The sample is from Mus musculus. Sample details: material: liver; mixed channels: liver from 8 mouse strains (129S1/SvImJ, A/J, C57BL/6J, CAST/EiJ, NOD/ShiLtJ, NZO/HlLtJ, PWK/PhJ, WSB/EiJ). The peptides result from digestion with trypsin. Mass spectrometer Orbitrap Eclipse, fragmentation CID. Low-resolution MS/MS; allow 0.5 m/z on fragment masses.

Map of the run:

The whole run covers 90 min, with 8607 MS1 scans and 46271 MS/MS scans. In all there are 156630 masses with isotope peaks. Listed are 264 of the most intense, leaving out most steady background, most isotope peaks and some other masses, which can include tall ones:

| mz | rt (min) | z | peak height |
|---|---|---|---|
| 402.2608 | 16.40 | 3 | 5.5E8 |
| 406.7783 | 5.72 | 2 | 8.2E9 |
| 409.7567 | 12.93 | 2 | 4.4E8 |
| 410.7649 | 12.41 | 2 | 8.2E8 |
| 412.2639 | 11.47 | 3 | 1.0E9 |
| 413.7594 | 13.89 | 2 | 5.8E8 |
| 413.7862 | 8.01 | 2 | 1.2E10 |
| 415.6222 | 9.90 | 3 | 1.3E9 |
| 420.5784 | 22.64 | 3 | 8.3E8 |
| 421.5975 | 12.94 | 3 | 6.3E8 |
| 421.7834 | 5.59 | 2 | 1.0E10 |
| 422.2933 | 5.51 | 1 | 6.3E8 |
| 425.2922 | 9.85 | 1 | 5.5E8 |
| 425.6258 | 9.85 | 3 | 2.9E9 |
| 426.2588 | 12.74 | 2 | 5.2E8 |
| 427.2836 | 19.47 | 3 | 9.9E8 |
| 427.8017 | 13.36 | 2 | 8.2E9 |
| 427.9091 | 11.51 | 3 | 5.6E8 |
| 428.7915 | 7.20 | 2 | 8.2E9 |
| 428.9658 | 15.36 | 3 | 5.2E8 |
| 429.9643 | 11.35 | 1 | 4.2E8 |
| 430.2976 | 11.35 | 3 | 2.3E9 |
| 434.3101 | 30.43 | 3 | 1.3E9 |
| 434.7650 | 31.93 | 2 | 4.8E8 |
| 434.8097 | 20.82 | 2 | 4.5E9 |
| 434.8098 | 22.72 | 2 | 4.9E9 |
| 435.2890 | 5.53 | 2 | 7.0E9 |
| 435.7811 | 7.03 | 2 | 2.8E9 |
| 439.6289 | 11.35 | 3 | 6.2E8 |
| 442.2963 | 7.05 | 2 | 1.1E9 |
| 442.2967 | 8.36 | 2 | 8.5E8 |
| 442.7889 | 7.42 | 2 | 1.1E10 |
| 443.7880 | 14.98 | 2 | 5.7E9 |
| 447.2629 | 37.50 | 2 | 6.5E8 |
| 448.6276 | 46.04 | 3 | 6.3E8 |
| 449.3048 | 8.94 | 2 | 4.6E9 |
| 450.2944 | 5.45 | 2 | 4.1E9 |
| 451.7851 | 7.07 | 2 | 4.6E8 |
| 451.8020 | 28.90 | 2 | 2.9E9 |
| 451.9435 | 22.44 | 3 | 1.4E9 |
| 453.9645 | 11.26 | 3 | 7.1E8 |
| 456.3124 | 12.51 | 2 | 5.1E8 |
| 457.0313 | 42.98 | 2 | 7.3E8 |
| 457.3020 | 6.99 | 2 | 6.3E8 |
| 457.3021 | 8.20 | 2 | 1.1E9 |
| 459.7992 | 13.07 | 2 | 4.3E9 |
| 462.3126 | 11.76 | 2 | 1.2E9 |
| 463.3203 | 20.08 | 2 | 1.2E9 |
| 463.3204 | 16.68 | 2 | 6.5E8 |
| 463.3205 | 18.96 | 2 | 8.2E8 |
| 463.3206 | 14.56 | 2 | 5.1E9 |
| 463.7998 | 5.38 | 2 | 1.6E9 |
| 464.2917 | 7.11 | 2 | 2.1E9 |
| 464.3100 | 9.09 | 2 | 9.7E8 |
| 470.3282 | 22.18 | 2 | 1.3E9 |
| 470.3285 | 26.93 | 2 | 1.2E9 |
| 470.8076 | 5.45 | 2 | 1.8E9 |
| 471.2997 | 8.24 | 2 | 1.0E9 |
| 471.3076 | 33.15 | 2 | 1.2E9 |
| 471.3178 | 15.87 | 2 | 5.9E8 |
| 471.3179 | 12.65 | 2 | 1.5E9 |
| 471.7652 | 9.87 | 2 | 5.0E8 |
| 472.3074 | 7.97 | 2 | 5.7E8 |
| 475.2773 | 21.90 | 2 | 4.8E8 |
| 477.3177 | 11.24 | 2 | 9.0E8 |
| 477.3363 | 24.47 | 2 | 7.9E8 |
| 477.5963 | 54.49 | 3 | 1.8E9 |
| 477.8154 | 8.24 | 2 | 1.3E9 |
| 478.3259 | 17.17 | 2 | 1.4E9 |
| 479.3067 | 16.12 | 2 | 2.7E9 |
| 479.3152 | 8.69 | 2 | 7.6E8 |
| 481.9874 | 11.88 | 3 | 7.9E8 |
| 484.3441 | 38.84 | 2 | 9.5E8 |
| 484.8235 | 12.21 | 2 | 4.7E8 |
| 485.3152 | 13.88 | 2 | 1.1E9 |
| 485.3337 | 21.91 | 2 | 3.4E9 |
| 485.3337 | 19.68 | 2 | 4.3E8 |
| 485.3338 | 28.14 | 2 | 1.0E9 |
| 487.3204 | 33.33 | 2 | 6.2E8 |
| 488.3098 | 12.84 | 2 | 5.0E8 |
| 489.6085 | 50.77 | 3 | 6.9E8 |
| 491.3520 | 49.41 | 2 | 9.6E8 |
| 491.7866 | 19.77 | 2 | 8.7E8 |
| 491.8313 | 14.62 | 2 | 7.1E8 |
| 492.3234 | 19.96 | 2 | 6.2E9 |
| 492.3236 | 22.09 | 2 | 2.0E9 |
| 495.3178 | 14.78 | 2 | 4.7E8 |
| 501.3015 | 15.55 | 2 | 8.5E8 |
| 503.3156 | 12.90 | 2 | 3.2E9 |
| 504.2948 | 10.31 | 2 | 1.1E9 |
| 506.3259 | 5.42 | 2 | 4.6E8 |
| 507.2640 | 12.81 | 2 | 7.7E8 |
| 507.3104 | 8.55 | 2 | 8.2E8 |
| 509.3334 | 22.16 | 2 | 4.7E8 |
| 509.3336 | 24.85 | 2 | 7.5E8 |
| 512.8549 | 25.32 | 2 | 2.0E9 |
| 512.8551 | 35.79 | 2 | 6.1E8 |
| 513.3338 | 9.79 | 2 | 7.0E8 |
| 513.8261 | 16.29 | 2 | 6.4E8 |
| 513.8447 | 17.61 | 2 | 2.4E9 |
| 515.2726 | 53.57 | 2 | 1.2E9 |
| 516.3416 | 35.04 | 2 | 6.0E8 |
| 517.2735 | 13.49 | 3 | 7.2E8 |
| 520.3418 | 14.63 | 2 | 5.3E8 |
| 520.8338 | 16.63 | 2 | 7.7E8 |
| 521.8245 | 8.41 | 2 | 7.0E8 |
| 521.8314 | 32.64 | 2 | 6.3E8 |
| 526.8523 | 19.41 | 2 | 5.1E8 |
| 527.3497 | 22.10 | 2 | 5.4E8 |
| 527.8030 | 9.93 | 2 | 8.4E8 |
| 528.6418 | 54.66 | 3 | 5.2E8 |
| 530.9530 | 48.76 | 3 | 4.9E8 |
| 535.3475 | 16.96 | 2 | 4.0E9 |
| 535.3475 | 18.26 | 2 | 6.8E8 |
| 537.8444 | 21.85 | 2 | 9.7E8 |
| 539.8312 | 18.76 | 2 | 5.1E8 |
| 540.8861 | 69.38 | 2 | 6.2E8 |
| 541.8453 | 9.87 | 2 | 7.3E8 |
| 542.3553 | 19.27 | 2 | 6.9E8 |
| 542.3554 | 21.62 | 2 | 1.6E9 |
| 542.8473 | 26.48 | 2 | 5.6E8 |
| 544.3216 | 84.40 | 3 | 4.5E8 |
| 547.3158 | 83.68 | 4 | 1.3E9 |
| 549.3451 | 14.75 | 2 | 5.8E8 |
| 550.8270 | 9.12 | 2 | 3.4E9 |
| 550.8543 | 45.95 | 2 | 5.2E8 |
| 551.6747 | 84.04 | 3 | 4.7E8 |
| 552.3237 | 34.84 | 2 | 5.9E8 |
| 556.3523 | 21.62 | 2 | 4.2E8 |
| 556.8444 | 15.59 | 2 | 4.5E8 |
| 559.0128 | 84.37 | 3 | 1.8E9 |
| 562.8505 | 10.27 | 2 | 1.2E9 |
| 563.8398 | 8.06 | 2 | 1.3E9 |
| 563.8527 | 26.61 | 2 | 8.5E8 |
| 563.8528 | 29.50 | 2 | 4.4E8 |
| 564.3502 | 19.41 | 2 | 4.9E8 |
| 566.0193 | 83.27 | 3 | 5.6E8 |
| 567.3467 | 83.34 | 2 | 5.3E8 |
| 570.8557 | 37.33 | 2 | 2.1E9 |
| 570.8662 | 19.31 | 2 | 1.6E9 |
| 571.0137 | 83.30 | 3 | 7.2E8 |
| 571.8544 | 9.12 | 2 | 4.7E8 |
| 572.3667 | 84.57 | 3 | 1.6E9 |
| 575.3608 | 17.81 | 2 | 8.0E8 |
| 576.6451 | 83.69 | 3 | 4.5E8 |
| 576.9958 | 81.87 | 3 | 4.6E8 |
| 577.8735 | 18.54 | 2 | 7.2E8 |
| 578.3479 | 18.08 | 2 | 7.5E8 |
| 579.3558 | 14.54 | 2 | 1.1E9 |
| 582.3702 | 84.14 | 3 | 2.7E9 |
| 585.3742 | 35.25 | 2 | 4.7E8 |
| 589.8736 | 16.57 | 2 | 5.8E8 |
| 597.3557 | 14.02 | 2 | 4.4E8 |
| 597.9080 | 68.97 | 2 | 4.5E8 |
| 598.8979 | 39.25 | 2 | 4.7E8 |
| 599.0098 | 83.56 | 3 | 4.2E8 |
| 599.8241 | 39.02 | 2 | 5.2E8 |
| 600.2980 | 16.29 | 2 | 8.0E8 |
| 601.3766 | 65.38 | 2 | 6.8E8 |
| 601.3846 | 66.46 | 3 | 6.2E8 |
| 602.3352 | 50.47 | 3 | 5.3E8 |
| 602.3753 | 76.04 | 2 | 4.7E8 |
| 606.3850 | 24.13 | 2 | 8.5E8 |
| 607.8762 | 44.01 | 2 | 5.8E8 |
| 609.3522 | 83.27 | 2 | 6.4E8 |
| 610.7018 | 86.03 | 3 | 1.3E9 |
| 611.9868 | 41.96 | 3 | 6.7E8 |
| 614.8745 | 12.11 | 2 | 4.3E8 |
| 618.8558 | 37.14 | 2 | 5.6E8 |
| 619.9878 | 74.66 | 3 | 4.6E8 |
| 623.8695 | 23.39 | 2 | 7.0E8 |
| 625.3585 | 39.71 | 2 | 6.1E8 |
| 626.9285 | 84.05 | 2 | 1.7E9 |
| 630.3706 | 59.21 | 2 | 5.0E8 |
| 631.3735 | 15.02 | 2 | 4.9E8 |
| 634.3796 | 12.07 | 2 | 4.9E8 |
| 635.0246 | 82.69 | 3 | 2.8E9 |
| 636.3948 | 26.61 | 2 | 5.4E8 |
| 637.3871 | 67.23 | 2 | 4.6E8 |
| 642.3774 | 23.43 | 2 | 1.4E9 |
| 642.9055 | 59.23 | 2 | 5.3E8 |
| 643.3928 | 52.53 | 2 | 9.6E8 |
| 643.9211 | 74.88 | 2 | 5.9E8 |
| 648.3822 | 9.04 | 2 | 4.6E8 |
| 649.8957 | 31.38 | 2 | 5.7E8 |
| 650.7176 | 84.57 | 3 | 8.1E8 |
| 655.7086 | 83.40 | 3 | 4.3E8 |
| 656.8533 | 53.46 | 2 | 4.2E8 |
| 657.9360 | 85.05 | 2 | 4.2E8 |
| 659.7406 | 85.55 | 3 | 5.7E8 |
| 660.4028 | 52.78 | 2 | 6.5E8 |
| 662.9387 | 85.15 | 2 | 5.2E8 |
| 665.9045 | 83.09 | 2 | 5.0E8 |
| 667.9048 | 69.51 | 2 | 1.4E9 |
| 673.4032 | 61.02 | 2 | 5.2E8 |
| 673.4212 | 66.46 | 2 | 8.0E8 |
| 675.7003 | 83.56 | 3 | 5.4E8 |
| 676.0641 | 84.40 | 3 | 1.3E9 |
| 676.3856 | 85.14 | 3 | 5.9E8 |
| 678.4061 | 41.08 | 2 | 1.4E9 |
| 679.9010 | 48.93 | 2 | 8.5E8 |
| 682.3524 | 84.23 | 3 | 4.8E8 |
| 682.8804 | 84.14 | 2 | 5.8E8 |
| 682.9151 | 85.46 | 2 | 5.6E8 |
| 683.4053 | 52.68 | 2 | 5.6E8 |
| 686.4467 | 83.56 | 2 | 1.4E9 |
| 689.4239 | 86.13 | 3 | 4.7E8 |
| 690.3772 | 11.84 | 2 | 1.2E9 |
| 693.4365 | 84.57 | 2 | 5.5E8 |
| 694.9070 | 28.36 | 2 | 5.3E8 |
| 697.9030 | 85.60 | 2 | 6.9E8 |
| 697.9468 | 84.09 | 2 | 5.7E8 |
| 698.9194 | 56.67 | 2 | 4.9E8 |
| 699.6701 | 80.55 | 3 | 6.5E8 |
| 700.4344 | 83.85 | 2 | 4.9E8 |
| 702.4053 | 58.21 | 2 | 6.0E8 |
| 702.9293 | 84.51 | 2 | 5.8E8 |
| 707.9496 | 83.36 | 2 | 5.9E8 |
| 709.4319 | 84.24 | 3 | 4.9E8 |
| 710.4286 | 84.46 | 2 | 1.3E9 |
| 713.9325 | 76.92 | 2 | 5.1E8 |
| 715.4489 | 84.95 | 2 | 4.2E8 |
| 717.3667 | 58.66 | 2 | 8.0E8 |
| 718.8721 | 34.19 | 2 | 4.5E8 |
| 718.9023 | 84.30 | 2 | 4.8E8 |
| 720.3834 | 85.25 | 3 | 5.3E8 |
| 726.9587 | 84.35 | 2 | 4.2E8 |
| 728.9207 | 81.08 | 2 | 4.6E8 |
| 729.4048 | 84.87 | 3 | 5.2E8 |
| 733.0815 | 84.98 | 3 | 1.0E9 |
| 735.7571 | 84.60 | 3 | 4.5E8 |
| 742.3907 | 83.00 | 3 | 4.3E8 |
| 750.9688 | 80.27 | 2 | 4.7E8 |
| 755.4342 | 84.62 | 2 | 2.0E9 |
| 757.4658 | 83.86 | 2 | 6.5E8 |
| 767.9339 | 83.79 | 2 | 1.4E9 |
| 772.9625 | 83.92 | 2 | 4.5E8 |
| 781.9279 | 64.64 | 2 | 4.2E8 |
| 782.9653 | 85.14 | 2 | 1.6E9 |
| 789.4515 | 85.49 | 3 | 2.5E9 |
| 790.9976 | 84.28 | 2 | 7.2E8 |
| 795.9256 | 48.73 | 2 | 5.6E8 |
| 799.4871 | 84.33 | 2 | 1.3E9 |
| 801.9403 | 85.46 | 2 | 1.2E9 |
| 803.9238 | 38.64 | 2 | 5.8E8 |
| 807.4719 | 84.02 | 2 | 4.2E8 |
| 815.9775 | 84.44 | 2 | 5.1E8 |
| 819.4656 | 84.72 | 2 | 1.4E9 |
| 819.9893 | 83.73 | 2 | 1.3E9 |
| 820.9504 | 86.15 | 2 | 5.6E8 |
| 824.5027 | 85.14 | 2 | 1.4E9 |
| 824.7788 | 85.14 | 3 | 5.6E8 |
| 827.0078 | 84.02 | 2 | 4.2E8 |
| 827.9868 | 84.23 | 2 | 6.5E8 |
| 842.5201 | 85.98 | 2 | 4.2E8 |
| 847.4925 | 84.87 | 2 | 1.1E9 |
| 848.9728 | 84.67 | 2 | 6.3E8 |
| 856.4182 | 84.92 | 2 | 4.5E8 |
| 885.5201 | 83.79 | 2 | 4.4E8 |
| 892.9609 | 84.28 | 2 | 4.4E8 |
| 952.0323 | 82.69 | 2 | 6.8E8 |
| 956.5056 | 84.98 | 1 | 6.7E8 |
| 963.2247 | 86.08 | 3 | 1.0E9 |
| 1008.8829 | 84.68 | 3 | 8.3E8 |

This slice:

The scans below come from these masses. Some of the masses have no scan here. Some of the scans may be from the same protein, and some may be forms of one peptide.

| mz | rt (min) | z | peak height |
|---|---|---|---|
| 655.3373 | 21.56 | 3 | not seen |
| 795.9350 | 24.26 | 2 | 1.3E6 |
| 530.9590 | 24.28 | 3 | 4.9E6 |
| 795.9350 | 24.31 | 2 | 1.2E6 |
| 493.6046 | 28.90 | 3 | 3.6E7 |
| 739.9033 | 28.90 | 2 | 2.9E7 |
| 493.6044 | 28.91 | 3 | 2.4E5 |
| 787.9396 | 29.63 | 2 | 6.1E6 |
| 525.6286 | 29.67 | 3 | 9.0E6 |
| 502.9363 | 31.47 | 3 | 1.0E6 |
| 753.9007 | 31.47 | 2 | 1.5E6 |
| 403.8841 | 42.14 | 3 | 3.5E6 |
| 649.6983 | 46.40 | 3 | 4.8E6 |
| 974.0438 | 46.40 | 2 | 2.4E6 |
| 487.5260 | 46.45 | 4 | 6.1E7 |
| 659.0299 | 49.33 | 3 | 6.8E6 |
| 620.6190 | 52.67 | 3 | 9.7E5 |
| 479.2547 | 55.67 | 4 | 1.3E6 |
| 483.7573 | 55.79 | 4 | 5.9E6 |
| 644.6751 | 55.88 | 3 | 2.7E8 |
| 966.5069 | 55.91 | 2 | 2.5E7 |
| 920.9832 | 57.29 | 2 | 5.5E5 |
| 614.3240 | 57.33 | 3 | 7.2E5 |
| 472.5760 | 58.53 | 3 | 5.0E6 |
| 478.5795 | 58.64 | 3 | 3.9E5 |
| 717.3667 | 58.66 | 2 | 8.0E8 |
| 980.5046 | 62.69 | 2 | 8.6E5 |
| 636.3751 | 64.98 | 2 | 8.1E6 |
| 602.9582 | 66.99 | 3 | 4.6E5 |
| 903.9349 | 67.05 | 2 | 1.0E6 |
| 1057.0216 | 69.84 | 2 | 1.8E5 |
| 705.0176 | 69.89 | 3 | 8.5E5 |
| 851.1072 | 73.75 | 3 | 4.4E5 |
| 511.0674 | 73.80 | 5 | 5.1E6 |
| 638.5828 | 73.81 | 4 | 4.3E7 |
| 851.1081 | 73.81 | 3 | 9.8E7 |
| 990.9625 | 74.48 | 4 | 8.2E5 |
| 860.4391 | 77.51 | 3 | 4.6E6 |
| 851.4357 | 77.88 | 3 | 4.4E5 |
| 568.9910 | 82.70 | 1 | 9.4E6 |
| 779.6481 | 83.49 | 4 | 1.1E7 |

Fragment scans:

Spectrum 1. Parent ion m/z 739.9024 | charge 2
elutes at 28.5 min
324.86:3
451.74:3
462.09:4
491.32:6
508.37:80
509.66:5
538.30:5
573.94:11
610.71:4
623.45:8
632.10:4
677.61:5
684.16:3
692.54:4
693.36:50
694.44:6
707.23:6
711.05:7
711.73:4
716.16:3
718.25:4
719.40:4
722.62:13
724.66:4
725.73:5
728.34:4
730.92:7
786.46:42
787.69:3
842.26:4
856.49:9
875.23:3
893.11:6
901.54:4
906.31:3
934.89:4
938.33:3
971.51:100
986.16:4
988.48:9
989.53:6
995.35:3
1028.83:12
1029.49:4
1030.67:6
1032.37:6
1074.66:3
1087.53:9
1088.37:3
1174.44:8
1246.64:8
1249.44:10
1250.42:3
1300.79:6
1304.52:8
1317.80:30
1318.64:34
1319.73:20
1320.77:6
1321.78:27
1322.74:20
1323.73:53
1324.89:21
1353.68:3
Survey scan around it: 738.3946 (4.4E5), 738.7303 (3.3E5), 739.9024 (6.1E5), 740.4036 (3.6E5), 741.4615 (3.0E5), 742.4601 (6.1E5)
Likeliest peptide: [TMTpro]-SVSDYDGK[TMTpro] (high, 99%)
Peak identities:
y2: 508.37
y3: 623.45
b4: 693.36
b4 M+1: 694.44
precursor-H2O++: 730.92
y4: 786.46
b5: 856.49
y5: 901.54
b6: 971.51
y6: 988.48
y6 M+1: 989.53
y7: 1087.53
y7 M+1: 1088.37

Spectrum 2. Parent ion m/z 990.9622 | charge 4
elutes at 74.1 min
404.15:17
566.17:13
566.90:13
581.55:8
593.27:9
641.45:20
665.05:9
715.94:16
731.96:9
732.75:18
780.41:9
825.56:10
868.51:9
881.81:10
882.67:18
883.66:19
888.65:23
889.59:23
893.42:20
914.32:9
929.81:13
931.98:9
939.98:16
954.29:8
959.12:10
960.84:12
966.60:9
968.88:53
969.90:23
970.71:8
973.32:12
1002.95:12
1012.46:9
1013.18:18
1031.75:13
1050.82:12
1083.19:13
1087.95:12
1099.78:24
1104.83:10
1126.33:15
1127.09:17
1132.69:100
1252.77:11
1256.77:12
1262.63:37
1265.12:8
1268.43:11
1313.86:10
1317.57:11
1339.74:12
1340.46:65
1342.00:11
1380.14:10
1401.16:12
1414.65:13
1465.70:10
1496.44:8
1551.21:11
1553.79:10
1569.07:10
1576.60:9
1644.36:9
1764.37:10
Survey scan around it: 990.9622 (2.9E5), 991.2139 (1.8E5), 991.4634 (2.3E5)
Likeliest peptide: [TMTpro]-VPTEEEDGSSLEADMEC[Carbamidomethyl]PNQRPTESSDVDK[TMTpro] as its M+1 isotope (medium, 65%) or [TMTpro]-VPTEEEDGSSLEADMEC[Carbamidomethyl]PN[Deamidated]QRPTESSDVDK[TMTpro] (very low, 10%) or [TMTpro]-VPTEEEDGSSLEADMEC[Carbamidomethyl]PNQ[Deamidated]RPTESSDVDK[TMTpro] (very low, 10%)
Peak identities (top candidate):
b1: 404.15
y2: 566.17
b8++: 581.55
y9++: 641.45
y3: 665.05
y4: 780.41
y6: 954.29
y14++: 968.88
b16++: 1012.46
y7 or b17-H2O++: 1083.19
y19++: 1256.77
b10-H2O: 1317.57
b21++: 1340.46

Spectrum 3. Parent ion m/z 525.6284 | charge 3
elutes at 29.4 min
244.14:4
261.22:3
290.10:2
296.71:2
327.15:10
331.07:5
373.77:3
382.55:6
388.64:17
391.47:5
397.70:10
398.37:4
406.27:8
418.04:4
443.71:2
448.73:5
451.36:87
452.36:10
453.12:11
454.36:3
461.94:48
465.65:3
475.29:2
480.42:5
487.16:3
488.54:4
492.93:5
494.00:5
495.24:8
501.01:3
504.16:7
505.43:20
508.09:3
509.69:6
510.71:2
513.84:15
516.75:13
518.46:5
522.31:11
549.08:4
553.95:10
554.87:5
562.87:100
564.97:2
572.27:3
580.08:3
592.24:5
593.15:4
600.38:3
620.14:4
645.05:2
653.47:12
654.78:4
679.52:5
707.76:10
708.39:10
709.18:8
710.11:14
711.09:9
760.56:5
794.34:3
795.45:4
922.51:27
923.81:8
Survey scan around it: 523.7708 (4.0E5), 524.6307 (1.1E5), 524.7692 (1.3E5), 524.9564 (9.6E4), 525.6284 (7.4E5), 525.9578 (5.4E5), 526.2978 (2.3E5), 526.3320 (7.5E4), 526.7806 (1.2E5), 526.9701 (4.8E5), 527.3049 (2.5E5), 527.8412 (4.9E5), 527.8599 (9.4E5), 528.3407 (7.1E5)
Likeliest peptide: [TMTpro]-TVSSDQMAK[TMTpro] (high, 99%)
Peak identities:
y3++: 327.15
b5++: 397.70
b1: 406.27
y5++: 448.73
y1: 451.36
y1 M+1: 452.36
b6++: 461.94
b2: 505.43
y2: 522.31
b8-H2O++: 553.95
b8++: 562.87
y3: 653.47
b4: 679.52
b6: 922.51

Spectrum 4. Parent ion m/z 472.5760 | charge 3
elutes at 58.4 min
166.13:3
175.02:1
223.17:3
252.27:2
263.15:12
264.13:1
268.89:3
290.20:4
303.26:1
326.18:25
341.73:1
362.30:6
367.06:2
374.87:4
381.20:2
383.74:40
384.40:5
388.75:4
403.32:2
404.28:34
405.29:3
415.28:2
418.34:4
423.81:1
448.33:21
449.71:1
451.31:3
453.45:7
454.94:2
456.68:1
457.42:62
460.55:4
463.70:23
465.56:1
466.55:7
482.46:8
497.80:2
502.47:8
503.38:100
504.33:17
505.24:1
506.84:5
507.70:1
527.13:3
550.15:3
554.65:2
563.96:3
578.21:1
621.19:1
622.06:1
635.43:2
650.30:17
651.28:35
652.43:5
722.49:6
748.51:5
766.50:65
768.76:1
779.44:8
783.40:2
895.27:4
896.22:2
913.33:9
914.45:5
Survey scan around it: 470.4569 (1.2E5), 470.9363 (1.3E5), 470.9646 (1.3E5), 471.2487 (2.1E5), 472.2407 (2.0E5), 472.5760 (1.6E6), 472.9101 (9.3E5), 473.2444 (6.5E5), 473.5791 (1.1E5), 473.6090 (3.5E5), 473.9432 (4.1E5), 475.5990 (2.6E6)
Likeliest peptide: [TMTpro]-VVFDD[Dehydrated]TYDR (low, 45%) or [TMTpro]-VVFDDT[Dehydrated]YDR (low, 40%) or [TMTpro]-VVFD[Dehydrated]DTYDR (very low, 5%)
Peak identities (top candidate):
y2: 290.20
y5++: 326.18
b1: 404.28
b1 M+1: 405.29
y7-H2O++: 448.33
y7++: 457.42
b6++: 482.46
b2: 503.38
b2 M+1: 504.33
y8++: 506.84
b7++: 563.96
b3: 650.30
y5: 651.28
y5 M+1: 652.43
y6: 766.50
y7: 913.33
y7 M+1: 914.45

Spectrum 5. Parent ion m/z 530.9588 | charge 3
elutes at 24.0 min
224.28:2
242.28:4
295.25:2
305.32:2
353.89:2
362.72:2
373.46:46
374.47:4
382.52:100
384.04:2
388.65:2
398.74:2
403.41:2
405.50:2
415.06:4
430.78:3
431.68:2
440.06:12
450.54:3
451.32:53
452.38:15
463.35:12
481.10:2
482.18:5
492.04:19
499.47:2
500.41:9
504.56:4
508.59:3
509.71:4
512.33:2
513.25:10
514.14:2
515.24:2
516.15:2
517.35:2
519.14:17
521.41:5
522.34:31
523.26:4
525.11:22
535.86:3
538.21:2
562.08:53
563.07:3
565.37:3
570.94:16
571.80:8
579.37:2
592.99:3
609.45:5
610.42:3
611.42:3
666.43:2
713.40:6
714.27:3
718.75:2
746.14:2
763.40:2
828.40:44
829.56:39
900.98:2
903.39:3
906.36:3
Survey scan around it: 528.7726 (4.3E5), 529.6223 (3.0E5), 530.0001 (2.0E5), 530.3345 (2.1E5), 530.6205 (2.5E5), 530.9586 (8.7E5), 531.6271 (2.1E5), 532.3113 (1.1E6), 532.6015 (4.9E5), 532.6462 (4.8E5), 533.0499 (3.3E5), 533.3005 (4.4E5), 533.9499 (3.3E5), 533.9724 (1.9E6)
Likeliest peptide: [TMTpro]-SASYDPGSAK[TMTpro] (high, 99%)
Peak identities:
y5-H2O++: 373.46
y5++: 382.52
y6++: 440.06
y1: 451.32
y1 M+1: 452.38
b2 or b6++: 463.35
b7++: 492.04
y7++: 521.41
y2: 522.34
y2 M+1: 523.26
precursor-H2O+++: 525.11
b9-H2O++: 562.08
b9++: 570.94
y3: 609.45
y4: 666.43
b4: 713.40
b4 M+1: 714.27
b5: 828.40

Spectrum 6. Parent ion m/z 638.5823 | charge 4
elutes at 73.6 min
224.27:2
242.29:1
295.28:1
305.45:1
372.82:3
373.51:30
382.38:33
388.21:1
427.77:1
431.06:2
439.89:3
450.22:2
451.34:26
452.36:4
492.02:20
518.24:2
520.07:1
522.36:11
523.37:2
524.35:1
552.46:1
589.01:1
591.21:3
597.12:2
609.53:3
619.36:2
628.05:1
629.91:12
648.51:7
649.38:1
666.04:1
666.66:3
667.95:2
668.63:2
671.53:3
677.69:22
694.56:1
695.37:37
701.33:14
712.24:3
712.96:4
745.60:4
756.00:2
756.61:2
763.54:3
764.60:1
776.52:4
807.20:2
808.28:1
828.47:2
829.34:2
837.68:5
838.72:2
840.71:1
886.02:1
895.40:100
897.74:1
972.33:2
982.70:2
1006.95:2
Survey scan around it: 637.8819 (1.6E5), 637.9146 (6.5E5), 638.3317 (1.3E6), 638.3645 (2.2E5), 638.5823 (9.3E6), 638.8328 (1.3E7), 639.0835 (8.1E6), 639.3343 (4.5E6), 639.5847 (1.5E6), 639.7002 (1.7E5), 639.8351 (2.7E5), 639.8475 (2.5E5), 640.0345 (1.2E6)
Compared with scan 5, this peptide measures about 960.45 Da heavier. Recurring here: that scan's y1, y2, y3, y4, y5++ and y6++. Moved by the same mass, divided by the ion's charge: that scan's b7++ to 972.33 (b15++ here).
Likeliest peptide: [TMTpro]-HDPSLQPWSASYDPGSAK[TMTpro] (high, 99%)
Peak identities:
y5++: 382.38
y6++: 439.89
y1: 451.34
y1 M+1: 452.36
b6++: 492.02
y2: 522.36
y2 M+1: 523.37
y3: 609.53
y4-H2O: 648.51
y4-H2O M+1: 649.38
y4: 666.66
b9-H2O++: 667.95
y5-H2O: 745.60
y5: 763.54
y5 M+1: 764.60
y12-H2O++: 776.52
b12-H2O++: 828.47
b12++: 837.68
b13++: 895.40
b15++: 972.33
b6: 982.70

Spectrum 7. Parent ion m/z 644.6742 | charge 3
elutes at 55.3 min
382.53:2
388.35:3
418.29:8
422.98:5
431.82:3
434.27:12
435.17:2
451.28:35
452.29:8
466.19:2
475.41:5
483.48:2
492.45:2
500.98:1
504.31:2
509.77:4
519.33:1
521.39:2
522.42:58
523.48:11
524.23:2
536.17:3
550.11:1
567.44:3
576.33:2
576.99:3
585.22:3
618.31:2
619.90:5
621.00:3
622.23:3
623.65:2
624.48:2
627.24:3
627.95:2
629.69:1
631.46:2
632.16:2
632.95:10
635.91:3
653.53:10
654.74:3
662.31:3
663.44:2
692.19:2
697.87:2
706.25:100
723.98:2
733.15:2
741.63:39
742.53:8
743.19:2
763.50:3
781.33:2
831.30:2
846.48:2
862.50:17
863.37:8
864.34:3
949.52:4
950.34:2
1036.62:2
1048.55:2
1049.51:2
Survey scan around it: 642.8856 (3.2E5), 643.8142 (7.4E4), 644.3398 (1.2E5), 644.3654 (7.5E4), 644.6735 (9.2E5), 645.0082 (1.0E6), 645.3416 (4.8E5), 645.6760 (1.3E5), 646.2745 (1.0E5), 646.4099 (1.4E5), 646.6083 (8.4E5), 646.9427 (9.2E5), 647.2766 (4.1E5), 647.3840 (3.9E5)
Against scan 3, this peptide measures about 357.14 Da heavier. Recurring here: that scan's y1, y2 and y3. Moved by the same mass, divided by the ion's charge: scan 3's b2 to 862.50 (b5 here), b8++ to 741.63 (b11++ here).
Likeliest peptide: [TMTpro]-EPMTVSSDQMAK[TMTpro] (high, 99%)
Peak identities:
b1: 434.27
b1 M+1: 435.17
y1: 451.28
y1 M+1: 452.29
b6++: 475.41
y2: 522.42
y2 M+1: 523.48
y9++: 635.91
y3: 653.53
b3: 662.31
b3 M+1: 663.44
b10++: 706.25
b11++: 741.63
b5: 862.50
b5 M+1: 863.37
b6: 949.52
b6 M+1: 950.34

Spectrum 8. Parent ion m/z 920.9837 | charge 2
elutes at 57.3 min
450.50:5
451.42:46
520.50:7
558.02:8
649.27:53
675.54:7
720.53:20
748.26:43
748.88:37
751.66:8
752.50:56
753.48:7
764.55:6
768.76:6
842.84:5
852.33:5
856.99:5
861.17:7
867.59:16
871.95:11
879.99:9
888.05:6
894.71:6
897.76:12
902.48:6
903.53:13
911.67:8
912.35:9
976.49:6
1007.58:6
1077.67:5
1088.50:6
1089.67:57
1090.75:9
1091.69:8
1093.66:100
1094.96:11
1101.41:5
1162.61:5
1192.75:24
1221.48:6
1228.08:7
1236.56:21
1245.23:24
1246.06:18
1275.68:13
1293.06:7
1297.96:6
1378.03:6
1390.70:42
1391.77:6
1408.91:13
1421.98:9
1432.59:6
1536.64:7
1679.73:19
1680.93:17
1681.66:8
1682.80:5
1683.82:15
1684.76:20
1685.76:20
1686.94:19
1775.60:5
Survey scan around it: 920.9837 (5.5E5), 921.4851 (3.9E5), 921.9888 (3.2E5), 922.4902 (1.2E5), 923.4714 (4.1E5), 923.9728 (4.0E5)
Likeliest peptide: [TMTpro]-SQEVPEDWDK[TMTpro] (high, 99%)
Peak identities:
y1: 451.42
b2: 520.50
b3: 649.27
a4: 720.53
y3: 752.50
y3 M+1: 753.48
y4: 867.59
precursor-H2O++: 912.35
b7: 1089.67
b7 M+1: 1090.75
y6: 1093.66
y7: 1192.75
b8: 1275.68
b9: 1390.70
b9 M+1: 1391.77

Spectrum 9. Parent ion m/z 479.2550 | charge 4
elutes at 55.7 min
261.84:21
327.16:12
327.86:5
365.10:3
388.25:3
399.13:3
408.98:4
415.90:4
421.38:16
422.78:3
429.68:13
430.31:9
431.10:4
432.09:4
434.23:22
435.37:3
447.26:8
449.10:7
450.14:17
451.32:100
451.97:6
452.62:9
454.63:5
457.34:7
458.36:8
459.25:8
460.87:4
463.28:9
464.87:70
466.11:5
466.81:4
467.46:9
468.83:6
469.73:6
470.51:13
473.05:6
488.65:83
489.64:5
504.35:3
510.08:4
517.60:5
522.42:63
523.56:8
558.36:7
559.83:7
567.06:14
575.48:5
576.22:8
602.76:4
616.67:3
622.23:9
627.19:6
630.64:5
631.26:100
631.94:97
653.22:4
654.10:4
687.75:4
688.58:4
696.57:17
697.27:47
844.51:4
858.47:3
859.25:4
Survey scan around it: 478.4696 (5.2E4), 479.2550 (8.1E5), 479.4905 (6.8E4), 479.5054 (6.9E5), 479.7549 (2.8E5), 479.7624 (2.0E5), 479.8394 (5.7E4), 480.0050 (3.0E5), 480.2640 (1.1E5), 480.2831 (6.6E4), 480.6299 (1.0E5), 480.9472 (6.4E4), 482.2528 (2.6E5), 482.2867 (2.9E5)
Likeliest peptide: [TMTpro]-EPMT[Dehydrated]VSSDQMAK[TMTpro] (low, 50%) or [TMTpro]-EPMTVS[Dehydrated]SDQMAK[TMTpro] (very low, 20%) or [TMTpro]-E[Dehydrated]PMTVSSDQMAK[TMTpro] (very low, 5%) or [TMTpro]-EPMTVSS[Dehydrated]DQMAK[TMTpro] (very low, 5%)
Peak identities (top candidate):
y2++: 261.84
y3++: 327.16
b1: 434.23
b1 M+1: 435.37
y1: 451.32
y2: 522.42
y2 M+1: 523.56
b9-H2O++: 622.23
b9++: 631.26
b10++: 697.27
b5: 844.51

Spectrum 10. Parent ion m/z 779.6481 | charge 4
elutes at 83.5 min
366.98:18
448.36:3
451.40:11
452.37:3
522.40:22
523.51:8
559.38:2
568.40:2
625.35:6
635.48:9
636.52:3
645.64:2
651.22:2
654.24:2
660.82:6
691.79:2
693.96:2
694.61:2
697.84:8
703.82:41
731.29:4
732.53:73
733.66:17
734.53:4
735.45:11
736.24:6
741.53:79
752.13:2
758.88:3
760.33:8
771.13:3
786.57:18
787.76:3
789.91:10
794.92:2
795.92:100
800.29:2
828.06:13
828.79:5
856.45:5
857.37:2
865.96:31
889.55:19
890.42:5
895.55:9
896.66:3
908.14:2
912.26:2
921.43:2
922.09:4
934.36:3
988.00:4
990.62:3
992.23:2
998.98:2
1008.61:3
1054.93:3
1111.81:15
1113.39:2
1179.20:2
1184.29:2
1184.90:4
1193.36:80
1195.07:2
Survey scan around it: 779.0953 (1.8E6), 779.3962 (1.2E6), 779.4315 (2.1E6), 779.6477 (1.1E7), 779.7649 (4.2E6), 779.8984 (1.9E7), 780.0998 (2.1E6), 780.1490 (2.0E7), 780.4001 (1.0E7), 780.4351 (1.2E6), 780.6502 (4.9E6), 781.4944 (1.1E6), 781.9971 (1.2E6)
Likeliest peptide: [TMTpro]-EWGYASHNGPDHWHELYPIAK[TMTpro] (high, 99%)
Peak identities:
y4++: 366.98
y5++: 448.36
y1: 451.40
y1 M+1: 452.37
y2: 522.40
y2 M+1: 523.51
b8++: 625.35
y3: 635.48
y3 M+1: 636.52
y4: 732.53
y4 M+1: 733.66
b18+++: 828.06
y5: 895.55
y5 M+1: 896.66
y6: 1008.61

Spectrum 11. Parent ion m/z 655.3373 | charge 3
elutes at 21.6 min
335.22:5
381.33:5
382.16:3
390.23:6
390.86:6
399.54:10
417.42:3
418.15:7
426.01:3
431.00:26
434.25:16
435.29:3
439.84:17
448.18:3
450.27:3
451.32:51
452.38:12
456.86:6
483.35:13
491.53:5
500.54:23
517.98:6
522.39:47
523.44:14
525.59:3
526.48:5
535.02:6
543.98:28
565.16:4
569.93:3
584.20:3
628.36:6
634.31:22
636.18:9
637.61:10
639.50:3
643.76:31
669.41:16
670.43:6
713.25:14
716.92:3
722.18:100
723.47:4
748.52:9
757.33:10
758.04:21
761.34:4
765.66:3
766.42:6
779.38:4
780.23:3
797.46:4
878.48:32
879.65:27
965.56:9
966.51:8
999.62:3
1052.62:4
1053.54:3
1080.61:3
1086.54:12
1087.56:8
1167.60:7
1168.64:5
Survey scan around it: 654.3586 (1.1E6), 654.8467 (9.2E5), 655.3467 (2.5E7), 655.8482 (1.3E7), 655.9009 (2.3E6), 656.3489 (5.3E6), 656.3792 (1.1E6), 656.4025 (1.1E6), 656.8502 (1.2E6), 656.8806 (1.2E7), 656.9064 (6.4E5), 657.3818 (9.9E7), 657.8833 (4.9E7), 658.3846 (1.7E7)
Compared with scan 7, this peptide measures about 31.99 Da heavier. Shared peaks include that scan's b1, y1 and y2. Shifted by that mass, divided by the ion's charge: that scan's b10++ to 722.18.
Likeliest peptide: [TMTpro]-EPM[Oxidation]TVSSDQM[Oxidation]AK[TMTpro] (high, 99%)
Peak identities:
y3++: 335.22
y4++: 399.54
b1: 434.25
b1 M+1: 435.29
b5++: 439.84
y1: 451.32
y1 M+1: 452.38
y5++: 456.86
b6++: 483.35
y6++: 500.54
y2: 522.39
y2 M+1: 523.44
y7++: 543.98
y9++: 643.76
y3: 669.41
y3 M+1: 670.43
b10++: 722.18
b11-H2O++: 748.52
b4: 779.38
y4: 797.46
b5: 878.48
b6: 965.56
y6: 999.62
b7: 1052.62
b7 M+1: 1053.54
y7: 1086.54
y7 M+1: 1087.56
b8: 1167.60

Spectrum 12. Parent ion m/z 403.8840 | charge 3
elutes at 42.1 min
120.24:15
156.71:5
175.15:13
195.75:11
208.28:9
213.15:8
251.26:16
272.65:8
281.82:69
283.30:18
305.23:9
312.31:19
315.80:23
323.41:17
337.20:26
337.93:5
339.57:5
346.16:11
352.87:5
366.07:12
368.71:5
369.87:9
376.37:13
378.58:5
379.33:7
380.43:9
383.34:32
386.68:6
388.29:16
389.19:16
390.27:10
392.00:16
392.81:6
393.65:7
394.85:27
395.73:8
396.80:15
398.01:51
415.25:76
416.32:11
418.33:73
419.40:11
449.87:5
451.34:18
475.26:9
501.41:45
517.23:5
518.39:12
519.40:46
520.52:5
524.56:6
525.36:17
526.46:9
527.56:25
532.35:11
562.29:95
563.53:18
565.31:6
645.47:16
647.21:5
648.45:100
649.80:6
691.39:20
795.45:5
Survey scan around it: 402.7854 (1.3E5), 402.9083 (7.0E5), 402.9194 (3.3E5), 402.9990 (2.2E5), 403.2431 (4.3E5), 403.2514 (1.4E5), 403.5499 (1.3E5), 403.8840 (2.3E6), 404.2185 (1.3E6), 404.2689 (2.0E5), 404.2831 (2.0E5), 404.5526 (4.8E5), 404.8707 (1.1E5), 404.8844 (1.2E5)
Likeliest peptide: [TMTpro]-ITEFCHR (high, 99%)
Peak identities:
Imm-F: 120.24
y2++: 156.71
y1: 175.15
y3++: 208.28
y4++: 281.82
y2: 312.31
y5++: 346.16
y6++: 396.80
precursor-H2O+++: 398.01
y3: 415.25
y3 M+1: 416.32
b1: 418.33
b1 M+1: 419.40
b5++: 449.87
b2-H2O: 501.41
b6++: 518.39
b2: 519.40
b2 M+1: 520.52
y4: 562.29
b3: 648.45
y5: 691.39
b4: 795.45

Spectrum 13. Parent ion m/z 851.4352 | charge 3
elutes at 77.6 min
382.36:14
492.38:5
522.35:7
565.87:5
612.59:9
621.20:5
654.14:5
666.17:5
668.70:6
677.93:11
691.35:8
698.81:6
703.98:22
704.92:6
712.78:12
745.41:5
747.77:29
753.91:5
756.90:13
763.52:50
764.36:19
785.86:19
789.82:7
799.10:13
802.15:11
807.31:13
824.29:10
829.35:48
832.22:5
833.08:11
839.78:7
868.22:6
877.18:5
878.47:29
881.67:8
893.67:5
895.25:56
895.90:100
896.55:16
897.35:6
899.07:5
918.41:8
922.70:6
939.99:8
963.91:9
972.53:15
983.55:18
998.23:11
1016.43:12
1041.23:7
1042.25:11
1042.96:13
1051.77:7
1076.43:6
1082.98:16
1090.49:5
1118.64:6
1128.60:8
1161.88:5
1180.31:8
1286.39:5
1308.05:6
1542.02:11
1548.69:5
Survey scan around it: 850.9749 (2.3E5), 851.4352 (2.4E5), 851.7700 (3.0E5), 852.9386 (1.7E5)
Against scan 6, the neutral mass is about 0.98 Da heavier. Recurring here: that scan's b6++, b13++, b15++, y2, y5 and y5++.
Likeliest peptide: [TMTpro]-HDPSLQ[Deamidated]PWSASYDPGSAK[TMTpro] (fairly high, 90%)
Peak identities:
y5++: 382.36
b6++: 492.38
y2: 522.35
b10-H2O++: 703.98
b10++: 712.78
y5-H2O: 745.41
b11-H2O++ or b11-NH3++: 747.77
y5: 763.52
y5 M+1: 764.36
y12++: 785.86
b12-H2O++ or b12-NH3++: 829.35
y6: 878.47
b13++: 895.90
b15-H2O++ or b15-NH3++: 963.91
b15++: 972.53
b6: 983.55
b16++: 1016.43
b17-NH3++ or b17-H2O++: 1042.96
b17++: 1051.77
y8: 1128.60

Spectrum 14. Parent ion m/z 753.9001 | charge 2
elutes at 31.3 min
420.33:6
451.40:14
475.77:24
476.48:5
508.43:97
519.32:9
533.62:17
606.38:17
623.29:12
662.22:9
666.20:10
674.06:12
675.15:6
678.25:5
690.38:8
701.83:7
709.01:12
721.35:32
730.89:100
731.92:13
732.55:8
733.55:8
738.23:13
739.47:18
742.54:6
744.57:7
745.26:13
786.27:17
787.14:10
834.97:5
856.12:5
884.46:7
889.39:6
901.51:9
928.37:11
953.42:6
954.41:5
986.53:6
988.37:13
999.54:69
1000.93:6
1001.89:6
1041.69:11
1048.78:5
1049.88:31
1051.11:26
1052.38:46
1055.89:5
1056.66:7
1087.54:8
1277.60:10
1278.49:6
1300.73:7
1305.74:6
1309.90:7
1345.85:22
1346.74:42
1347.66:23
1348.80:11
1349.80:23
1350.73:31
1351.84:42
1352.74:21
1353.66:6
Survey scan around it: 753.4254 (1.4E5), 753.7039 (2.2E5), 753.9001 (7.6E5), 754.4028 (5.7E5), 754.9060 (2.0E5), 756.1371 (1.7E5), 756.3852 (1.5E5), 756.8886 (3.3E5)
Relative to scan 1, the neutral mass is about 28.00 Da heavier. Shared peaks include that scan's y2, y3, y4, y5, y6 and y7. Moved by the same mass: that scan's b4 to 721.35, b6 to 999.54.
Likeliest peptide: [TMTpro]-S[Formyl]VSDYDGK[TMTpro] (fairly high, 90%)
Peak identities:
b1: 420.33
y1: 451.40
y2: 508.43
b2: 519.32
b3: 606.38
y3: 623.29
b4: 721.35
precursor-H2O++: 745.26
y4: 786.27
y4 M+1: 787.14
y5: 901.51
y6: 988.37
b6: 999.54
b7: 1056.66
y7: 1087.54

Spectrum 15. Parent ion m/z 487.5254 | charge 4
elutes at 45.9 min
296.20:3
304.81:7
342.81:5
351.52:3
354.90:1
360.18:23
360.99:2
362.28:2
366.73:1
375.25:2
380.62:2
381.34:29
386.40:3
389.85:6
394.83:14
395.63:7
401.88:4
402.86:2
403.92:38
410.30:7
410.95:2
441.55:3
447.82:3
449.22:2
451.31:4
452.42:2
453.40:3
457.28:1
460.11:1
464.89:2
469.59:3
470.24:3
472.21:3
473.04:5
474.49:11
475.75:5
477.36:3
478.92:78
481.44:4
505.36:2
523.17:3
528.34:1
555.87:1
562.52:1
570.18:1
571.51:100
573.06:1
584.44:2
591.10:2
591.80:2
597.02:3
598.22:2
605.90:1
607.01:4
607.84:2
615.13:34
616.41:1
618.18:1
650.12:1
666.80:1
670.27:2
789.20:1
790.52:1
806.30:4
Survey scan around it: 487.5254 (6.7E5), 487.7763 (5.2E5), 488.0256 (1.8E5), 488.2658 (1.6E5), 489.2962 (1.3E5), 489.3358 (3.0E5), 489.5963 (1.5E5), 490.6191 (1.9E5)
Likeliest peptide: [TMTpro]-GDNQSPIELHTK[TMTpro] (high, 99%)
Peak identities:
b4++: 360.18
b1: 362.28
y7+++: 381.34
b5-H2O++: 394.83
b5++: 403.92
y1: 451.31
b2: 477.36
y7++: 571.51
y8++: 615.13
b5: 806.30

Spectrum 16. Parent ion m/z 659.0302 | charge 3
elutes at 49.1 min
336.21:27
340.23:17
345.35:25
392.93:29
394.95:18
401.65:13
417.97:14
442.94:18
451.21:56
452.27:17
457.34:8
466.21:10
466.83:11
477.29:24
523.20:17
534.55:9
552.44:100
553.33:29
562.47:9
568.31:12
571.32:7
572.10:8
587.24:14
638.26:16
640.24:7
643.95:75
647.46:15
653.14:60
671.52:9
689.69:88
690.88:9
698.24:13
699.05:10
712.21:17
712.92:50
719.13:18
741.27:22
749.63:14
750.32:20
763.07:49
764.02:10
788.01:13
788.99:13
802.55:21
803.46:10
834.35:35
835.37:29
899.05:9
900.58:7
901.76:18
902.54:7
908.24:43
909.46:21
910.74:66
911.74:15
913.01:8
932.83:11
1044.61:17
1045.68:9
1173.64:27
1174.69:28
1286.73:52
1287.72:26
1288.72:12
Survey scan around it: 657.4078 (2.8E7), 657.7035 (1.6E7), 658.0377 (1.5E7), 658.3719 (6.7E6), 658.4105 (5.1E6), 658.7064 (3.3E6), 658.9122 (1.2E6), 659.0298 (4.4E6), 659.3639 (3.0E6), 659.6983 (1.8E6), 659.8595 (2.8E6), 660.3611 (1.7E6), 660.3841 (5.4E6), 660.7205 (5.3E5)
Against scan 15, the neutral mass is about 28.00 Da heavier. The peaks in common include that scan's b2, y1 and y7++. Moved by the same mass: scan 15's b5 to 834.35.
Likeliest peptide: [TMTpro]-GDNQS[Formyl]PIELHTK[TMTpro] (fairly high, 90%)
Peak identities:
y3++: 345.35
y1: 451.21
y1 M+1: 452.27
b6++ or y5++: 466.21
b2: 477.29
y6++ or b7++: 523.20
y2: 552.44
y2 M+1: 553.33
y7++: 571.32
b8++: 587.24
b9++: 643.95
precursor-H2O+++: 653.14
b11++: 763.07
y4: 802.55
y4 M+1: 803.46
b5: 834.35
b7 or y6: 1044.61
b8: 1173.64
b9: 1286.73
b9 M+1: 1287.72

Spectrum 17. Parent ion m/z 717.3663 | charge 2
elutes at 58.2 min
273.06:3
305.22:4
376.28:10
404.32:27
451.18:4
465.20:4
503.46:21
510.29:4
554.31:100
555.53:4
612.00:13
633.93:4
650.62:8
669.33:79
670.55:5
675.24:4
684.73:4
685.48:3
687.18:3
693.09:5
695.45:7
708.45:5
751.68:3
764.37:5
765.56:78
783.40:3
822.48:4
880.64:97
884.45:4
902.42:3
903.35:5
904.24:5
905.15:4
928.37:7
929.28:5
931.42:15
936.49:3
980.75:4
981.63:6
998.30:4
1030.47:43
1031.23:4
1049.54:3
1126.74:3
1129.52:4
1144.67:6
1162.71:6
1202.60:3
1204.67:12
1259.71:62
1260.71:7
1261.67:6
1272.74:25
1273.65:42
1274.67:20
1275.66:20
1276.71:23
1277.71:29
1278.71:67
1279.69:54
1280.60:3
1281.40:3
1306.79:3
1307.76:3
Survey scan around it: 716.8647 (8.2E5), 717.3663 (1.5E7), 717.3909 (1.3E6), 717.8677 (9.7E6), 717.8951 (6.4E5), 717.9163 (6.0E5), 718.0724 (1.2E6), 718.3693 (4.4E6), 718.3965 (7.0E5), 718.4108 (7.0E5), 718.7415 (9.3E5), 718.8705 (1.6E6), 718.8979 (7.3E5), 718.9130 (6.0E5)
Likeliest peptide: [TMTpro]-VVFDDTYDR (high, 99%)
Peak identities:
a1: 376.28
b1: 404.32
b2: 503.46
y4: 554.31
b3: 650.62
y5: 669.33
precursor-H2O++: 708.45
b4: 765.56
b5: 880.64
y7: 931.42
b6: 981.63
y8: 1030.47
b7-H2O: 1126.74
b7: 1144.67
b8: 1259.71
b8 M+1: 1260.71

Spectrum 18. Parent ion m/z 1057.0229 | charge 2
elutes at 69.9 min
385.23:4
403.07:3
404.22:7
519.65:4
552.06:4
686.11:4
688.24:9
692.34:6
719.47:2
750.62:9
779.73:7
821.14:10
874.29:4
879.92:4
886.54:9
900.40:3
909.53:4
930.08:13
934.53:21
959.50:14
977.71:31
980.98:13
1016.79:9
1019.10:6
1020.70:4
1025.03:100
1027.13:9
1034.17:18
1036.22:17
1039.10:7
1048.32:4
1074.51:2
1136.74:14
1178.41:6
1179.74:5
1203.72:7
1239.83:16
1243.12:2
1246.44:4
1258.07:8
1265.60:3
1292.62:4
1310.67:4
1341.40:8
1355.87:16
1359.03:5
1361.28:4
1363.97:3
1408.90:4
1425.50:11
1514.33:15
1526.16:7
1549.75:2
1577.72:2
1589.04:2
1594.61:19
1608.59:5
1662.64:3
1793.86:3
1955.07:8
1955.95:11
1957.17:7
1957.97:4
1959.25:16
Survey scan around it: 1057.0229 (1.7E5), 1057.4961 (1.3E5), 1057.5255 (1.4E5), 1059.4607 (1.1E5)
Likeliest peptide: [TMTpro]-VDAT[Formyl]EESDLAQQYGVR (fairly high, 85%)
Peak identities:
b1: 404.22
b4: 719.47
y6: 750.62
y8: 934.53
b6-H2O: 959.50
b6: 977.71
precursor-H2O++: 1048.32
y10: 1136.74
b8: 1179.74
y11: 1265.60
b9: 1292.62
b10: 1363.97
y14-NH3: 1577.72
y14: 1594.61

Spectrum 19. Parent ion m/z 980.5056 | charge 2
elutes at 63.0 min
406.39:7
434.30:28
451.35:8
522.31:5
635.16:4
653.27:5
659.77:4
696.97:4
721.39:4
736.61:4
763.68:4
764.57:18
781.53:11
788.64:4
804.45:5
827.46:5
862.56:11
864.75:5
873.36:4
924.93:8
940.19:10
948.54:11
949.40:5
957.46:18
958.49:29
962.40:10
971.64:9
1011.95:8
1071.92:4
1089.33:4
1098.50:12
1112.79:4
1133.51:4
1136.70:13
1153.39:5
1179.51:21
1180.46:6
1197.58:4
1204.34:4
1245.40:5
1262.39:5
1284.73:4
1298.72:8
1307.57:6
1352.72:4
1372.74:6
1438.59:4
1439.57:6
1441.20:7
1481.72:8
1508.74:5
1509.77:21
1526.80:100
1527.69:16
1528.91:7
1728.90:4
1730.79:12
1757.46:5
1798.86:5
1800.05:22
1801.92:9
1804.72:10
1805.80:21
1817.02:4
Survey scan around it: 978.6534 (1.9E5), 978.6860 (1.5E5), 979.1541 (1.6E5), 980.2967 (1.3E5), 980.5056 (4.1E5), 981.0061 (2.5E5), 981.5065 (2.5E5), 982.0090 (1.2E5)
Relative to scan 7, this peptide measures about 28.00 Da heavier. Recurring here: scan 7's b1, b5, y1 and y2.
Likeliest peptide: [TMTpro]-EPMTVSS[Formyl]DQMAK[TMTpro] (medium, 80%)
Peak identities:
a1: 406.39
b1: 434.30
y1: 451.35
y2: 522.31
y4: 781.53
b5: 862.56
precursor-H2O++: 971.64
y7: 1098.50
b8: 1179.51
b8 M+1: 1180.46
y8: 1197.58
y9: 1298.72
b9: 1307.57
b10: 1438.59
a11: 1481.72
y11-H2O: 1508.74
b11: 1509.77
y11: 1526.80
y11 M+1: 1527.69

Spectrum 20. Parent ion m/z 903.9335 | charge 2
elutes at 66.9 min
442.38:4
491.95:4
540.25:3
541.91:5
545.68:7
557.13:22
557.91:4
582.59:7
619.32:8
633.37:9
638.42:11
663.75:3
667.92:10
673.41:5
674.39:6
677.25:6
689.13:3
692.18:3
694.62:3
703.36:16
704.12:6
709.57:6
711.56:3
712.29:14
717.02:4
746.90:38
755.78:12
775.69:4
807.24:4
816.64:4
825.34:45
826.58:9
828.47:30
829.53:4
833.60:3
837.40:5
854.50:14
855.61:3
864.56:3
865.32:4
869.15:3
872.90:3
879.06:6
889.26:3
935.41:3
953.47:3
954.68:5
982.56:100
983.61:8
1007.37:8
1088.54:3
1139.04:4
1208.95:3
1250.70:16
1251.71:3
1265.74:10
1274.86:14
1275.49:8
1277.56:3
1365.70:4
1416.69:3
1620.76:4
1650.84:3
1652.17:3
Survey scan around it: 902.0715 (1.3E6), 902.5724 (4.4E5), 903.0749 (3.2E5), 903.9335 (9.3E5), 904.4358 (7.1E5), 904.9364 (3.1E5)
Likeliest peptide: [TMTpro]-HDPSLQPWSASYD (high, 99%)
Peak identities:
b1: 442.38
b2: 557.13
b8++: 633.37
b9-H2O++: 667.92
b10-H2O++: 703.36
b10++: 712.29
b11-H2O++: 746.90
b11++: 755.78
y7: 825.34
b12-H2O++: 828.47
b5: 854.50
b5 M+1: 855.61
y8-H2O: 935.41
y8: 953.47
b6: 982.56
b6 M+1: 983.61
y11: 1250.70
y11 M+1: 1251.71
b8: 1265.74
y12: 1365.70

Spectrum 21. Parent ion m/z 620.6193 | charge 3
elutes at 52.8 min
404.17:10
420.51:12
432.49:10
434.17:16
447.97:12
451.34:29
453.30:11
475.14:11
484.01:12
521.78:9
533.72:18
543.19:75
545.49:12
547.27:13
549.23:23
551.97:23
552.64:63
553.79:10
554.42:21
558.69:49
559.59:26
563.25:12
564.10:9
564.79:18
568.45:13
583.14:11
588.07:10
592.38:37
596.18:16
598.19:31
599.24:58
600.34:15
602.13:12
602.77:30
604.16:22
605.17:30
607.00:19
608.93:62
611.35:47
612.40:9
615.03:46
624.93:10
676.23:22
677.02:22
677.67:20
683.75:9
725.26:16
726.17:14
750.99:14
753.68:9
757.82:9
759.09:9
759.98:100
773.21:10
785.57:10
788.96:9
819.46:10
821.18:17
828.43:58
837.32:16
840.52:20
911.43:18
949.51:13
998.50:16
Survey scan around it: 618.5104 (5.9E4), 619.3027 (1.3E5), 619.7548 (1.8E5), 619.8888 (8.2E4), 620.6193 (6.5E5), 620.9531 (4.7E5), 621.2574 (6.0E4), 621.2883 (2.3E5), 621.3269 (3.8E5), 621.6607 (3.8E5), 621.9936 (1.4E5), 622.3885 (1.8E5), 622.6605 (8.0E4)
Likeliest peptide: [TMTpro]-EWGYASHNGPDHW (high, 99%)
Peak identities:
y4: 554.42
b7++: 568.45
y10++ or a2: 592.38
y5: 611.35
y5 M+1: 612.40
precursor-H2O+++: 615.03
y6: 725.26
b11++: 759.98
b12++: 828.43
b4: 840.52
b5: 911.43
y8: 949.51
b6: 998.50

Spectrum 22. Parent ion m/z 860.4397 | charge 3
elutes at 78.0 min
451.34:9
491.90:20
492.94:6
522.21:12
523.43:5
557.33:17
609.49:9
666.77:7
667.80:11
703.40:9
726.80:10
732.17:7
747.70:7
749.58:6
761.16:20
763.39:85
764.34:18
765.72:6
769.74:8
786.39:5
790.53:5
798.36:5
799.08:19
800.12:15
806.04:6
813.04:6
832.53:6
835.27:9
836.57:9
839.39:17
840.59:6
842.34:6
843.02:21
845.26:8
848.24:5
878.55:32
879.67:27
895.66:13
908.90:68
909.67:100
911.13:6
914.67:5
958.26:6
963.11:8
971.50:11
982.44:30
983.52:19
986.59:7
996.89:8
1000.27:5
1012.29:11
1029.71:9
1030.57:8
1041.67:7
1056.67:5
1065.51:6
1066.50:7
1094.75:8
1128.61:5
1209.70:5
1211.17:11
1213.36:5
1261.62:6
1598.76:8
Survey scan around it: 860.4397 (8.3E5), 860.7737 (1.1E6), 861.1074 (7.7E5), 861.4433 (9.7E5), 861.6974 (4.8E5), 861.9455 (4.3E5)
Compared with scan 6, the neutral mass is about 28.00 Da heavier. The peaks in common include that scan's b6, b6++, y1, y2, y3 and y5. Moved by the same mass, divided by the ion's charge: scan 6's b13++ to 908.90.
Likeliest peptide: [TMTpro]-HDPSLQPWS[Formyl]ASYDPGSAK[TMTpro] (medium, 75%) or [TMTpro]-HDPSLQPWSAS[Formyl]YDPGSAK[TMTpro] (very low, 5%)
Peak identities (top candidate):
y1: 451.34
b6++: 491.90
y2: 522.21
b2: 557.33
y3: 609.49
b10++: 726.80
y5: 763.39
y5 M+1: 764.34
b11++: 769.74
y12-H2O++: 790.53
b5-H2O: 836.57
b12-H2O++: 842.34
y6: 878.55
b13++: 908.90
y14-H2O++: 911.13
b6: 982.44
b6 M+1: 983.52
y16++: 1012.29
b16++: 1029.71
y7: 1041.67
y8: 1128.61

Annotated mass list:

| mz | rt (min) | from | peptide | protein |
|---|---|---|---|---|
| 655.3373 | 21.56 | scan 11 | [TMTpro]-EPM[Oxidation]TVSSDQM[Oxidation]AK[TMTpro] | Ca3 |
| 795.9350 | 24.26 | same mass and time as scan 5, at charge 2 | [TMTpro]-SASYDPGSAK[TMTpro] | Ca3 |
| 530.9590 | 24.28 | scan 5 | [TMTpro]-SASYDPGSAK[TMTpro] | Ca3 |
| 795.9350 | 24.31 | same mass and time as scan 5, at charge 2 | [TMTpro]-SASYDPGSAK[TMTpro] | Ca3 |
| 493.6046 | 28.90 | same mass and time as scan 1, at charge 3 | [TMTpro]-SVSDYDGK[TMTpro] | P4hb |
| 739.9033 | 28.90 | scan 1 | [TMTpro]-SVSDYDGK[TMTpro] | P4hb |
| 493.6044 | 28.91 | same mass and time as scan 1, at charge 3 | [TMTpro]-SVSDYDGK[TMTpro] | P4hb |
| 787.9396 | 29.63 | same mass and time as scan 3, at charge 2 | [TMTpro]-TVSSDQMAK[TMTpro] | Ca3 |
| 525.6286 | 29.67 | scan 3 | [TMTpro]-TVSSDQMAK[TMTpro] | Ca3 |
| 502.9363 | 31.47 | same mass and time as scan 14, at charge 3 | [TMTpro]-S[Formyl]VSDYDGK[TMTpro] | P4hb |
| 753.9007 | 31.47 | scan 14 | [TMTpro]-S[Formyl]VSDYDGK[TMTpro] | P4hb |
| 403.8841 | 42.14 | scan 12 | [TMTpro]-ITEFCHR | P4hb |
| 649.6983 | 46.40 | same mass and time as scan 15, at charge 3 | [TMTpro]-GDNQSPIELHTK[TMTpro] | Ca3 |
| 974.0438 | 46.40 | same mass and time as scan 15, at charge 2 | [TMTpro]-GDNQSPIELHTK[TMTpro] | Ca3 |
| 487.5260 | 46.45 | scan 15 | [TMTpro]-GDNQSPIELHTK[TMTpro] | Ca3 |
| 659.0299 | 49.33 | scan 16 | [TMTpro]-GDNQS[Formyl]PIELHTK[TMTpro] | Ca3 |
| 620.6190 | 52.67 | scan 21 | [TMTpro]-EWGYASHNGPDHW | Ca3 |
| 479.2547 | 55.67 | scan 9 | [TMTpro]-EPMT[Dehydrated]VSSDQMAK[TMTpro] (site uncertain) | Ca3 |
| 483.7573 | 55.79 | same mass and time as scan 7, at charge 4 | [TMTpro]-EPMTVSSDQMAK[TMTpro] | Ca3 |
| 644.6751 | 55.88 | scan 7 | [TMTpro]-EPMTVSSDQMAK[TMTpro] | Ca3 |
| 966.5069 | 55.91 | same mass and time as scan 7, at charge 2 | [TMTpro]-EPMTVSSDQMAK[TMTpro] | Ca3 |
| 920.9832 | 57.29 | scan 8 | [TMTpro]-SQEVPEDWDK[TMTpro] | P4hb |
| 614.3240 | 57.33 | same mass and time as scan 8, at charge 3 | [TMTpro]-SQEVPEDWDK[TMTpro] | P4hb |
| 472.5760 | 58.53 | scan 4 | [TMTpro]-VVFDD[Dehydrated]TYDR (site uncertain) | Ca3 |
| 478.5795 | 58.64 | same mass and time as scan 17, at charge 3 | [TMTpro]-VVFDDTYDR | Ca3 |
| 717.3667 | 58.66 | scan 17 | [TMTpro]-VVFDDTYDR | Ca3 |
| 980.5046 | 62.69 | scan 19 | [TMTpro]-EPMTVSS[Formyl]DQMAK[TMTpro] (uncertain) | Ca3, if the peptide is right |
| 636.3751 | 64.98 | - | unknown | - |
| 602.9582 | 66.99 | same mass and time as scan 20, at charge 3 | [TMTpro]-HDPSLQPWSASYD | Ca3 |
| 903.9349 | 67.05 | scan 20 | [TMTpro]-HDPSLQPWSASYD | Ca3 |
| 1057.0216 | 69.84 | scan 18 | [TMTpro]-VDAT[Formyl]EESDLAQQYGVR | P4hb |
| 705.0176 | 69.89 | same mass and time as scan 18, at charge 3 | [TMTpro]-VDAT[Formyl]EESDLAQQYGVR | P4hb |
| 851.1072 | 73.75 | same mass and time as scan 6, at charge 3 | [TMTpro]-HDPSLQPWSASYDPGSAK[TMTpro] | Ca3 |
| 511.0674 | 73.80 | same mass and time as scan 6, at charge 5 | [TMTpro]-HDPSLQPWSASYDPGSAK[TMTpro] | Ca3 |
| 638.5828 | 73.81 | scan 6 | [TMTpro]-HDPSLQPWSASYDPGSAK[TMTpro] | Ca3 |
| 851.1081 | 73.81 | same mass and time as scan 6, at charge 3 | [TMTpro]-HDPSLQPWSASYDPGSAK[TMTpro] | Ca3 |
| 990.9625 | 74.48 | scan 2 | [TMTpro]-VPTEEEDGSSLEADMEC[Carbamidomethyl]PNQRPTESSDVDK[TMTpro] as its M+1 isotope (modification uncertain) | Hsph1 |
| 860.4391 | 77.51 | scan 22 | [TMTpro]-HDPSLQPWS[Formyl]ASYDPGSAK[TMTpro] (site uncertain) | Ca3 |
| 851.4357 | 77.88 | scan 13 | [TMTpro]-HDPSLQ[Deamidated]PWSASYDPGSAK[TMTpro] | Ca3 |
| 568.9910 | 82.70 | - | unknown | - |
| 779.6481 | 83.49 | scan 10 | [TMTpro]-EWGYASHNGPDHWHELYPIAK[TMTpro] | Ca3 |

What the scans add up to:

- Scans 1, 8, 12, 14 and 18: 4 peptides of Protein disulfide-isomerase (P4hb, P09103). These scans cover residues 84-99, 266-273, 341-347 and 359-368 of its 509 residues.
- Scans 3, 4, 5, 6, 7, 9, 10, 11, 13, 15, 16, 17, 20, 21 and 22: 9 peptides of Carbonic anhydrase 3 (Ca3, P16015). These scans cover residues 4-36, 40-57, 68-76 and 213-224 of its 260 residues. Scan 19 may belong here too.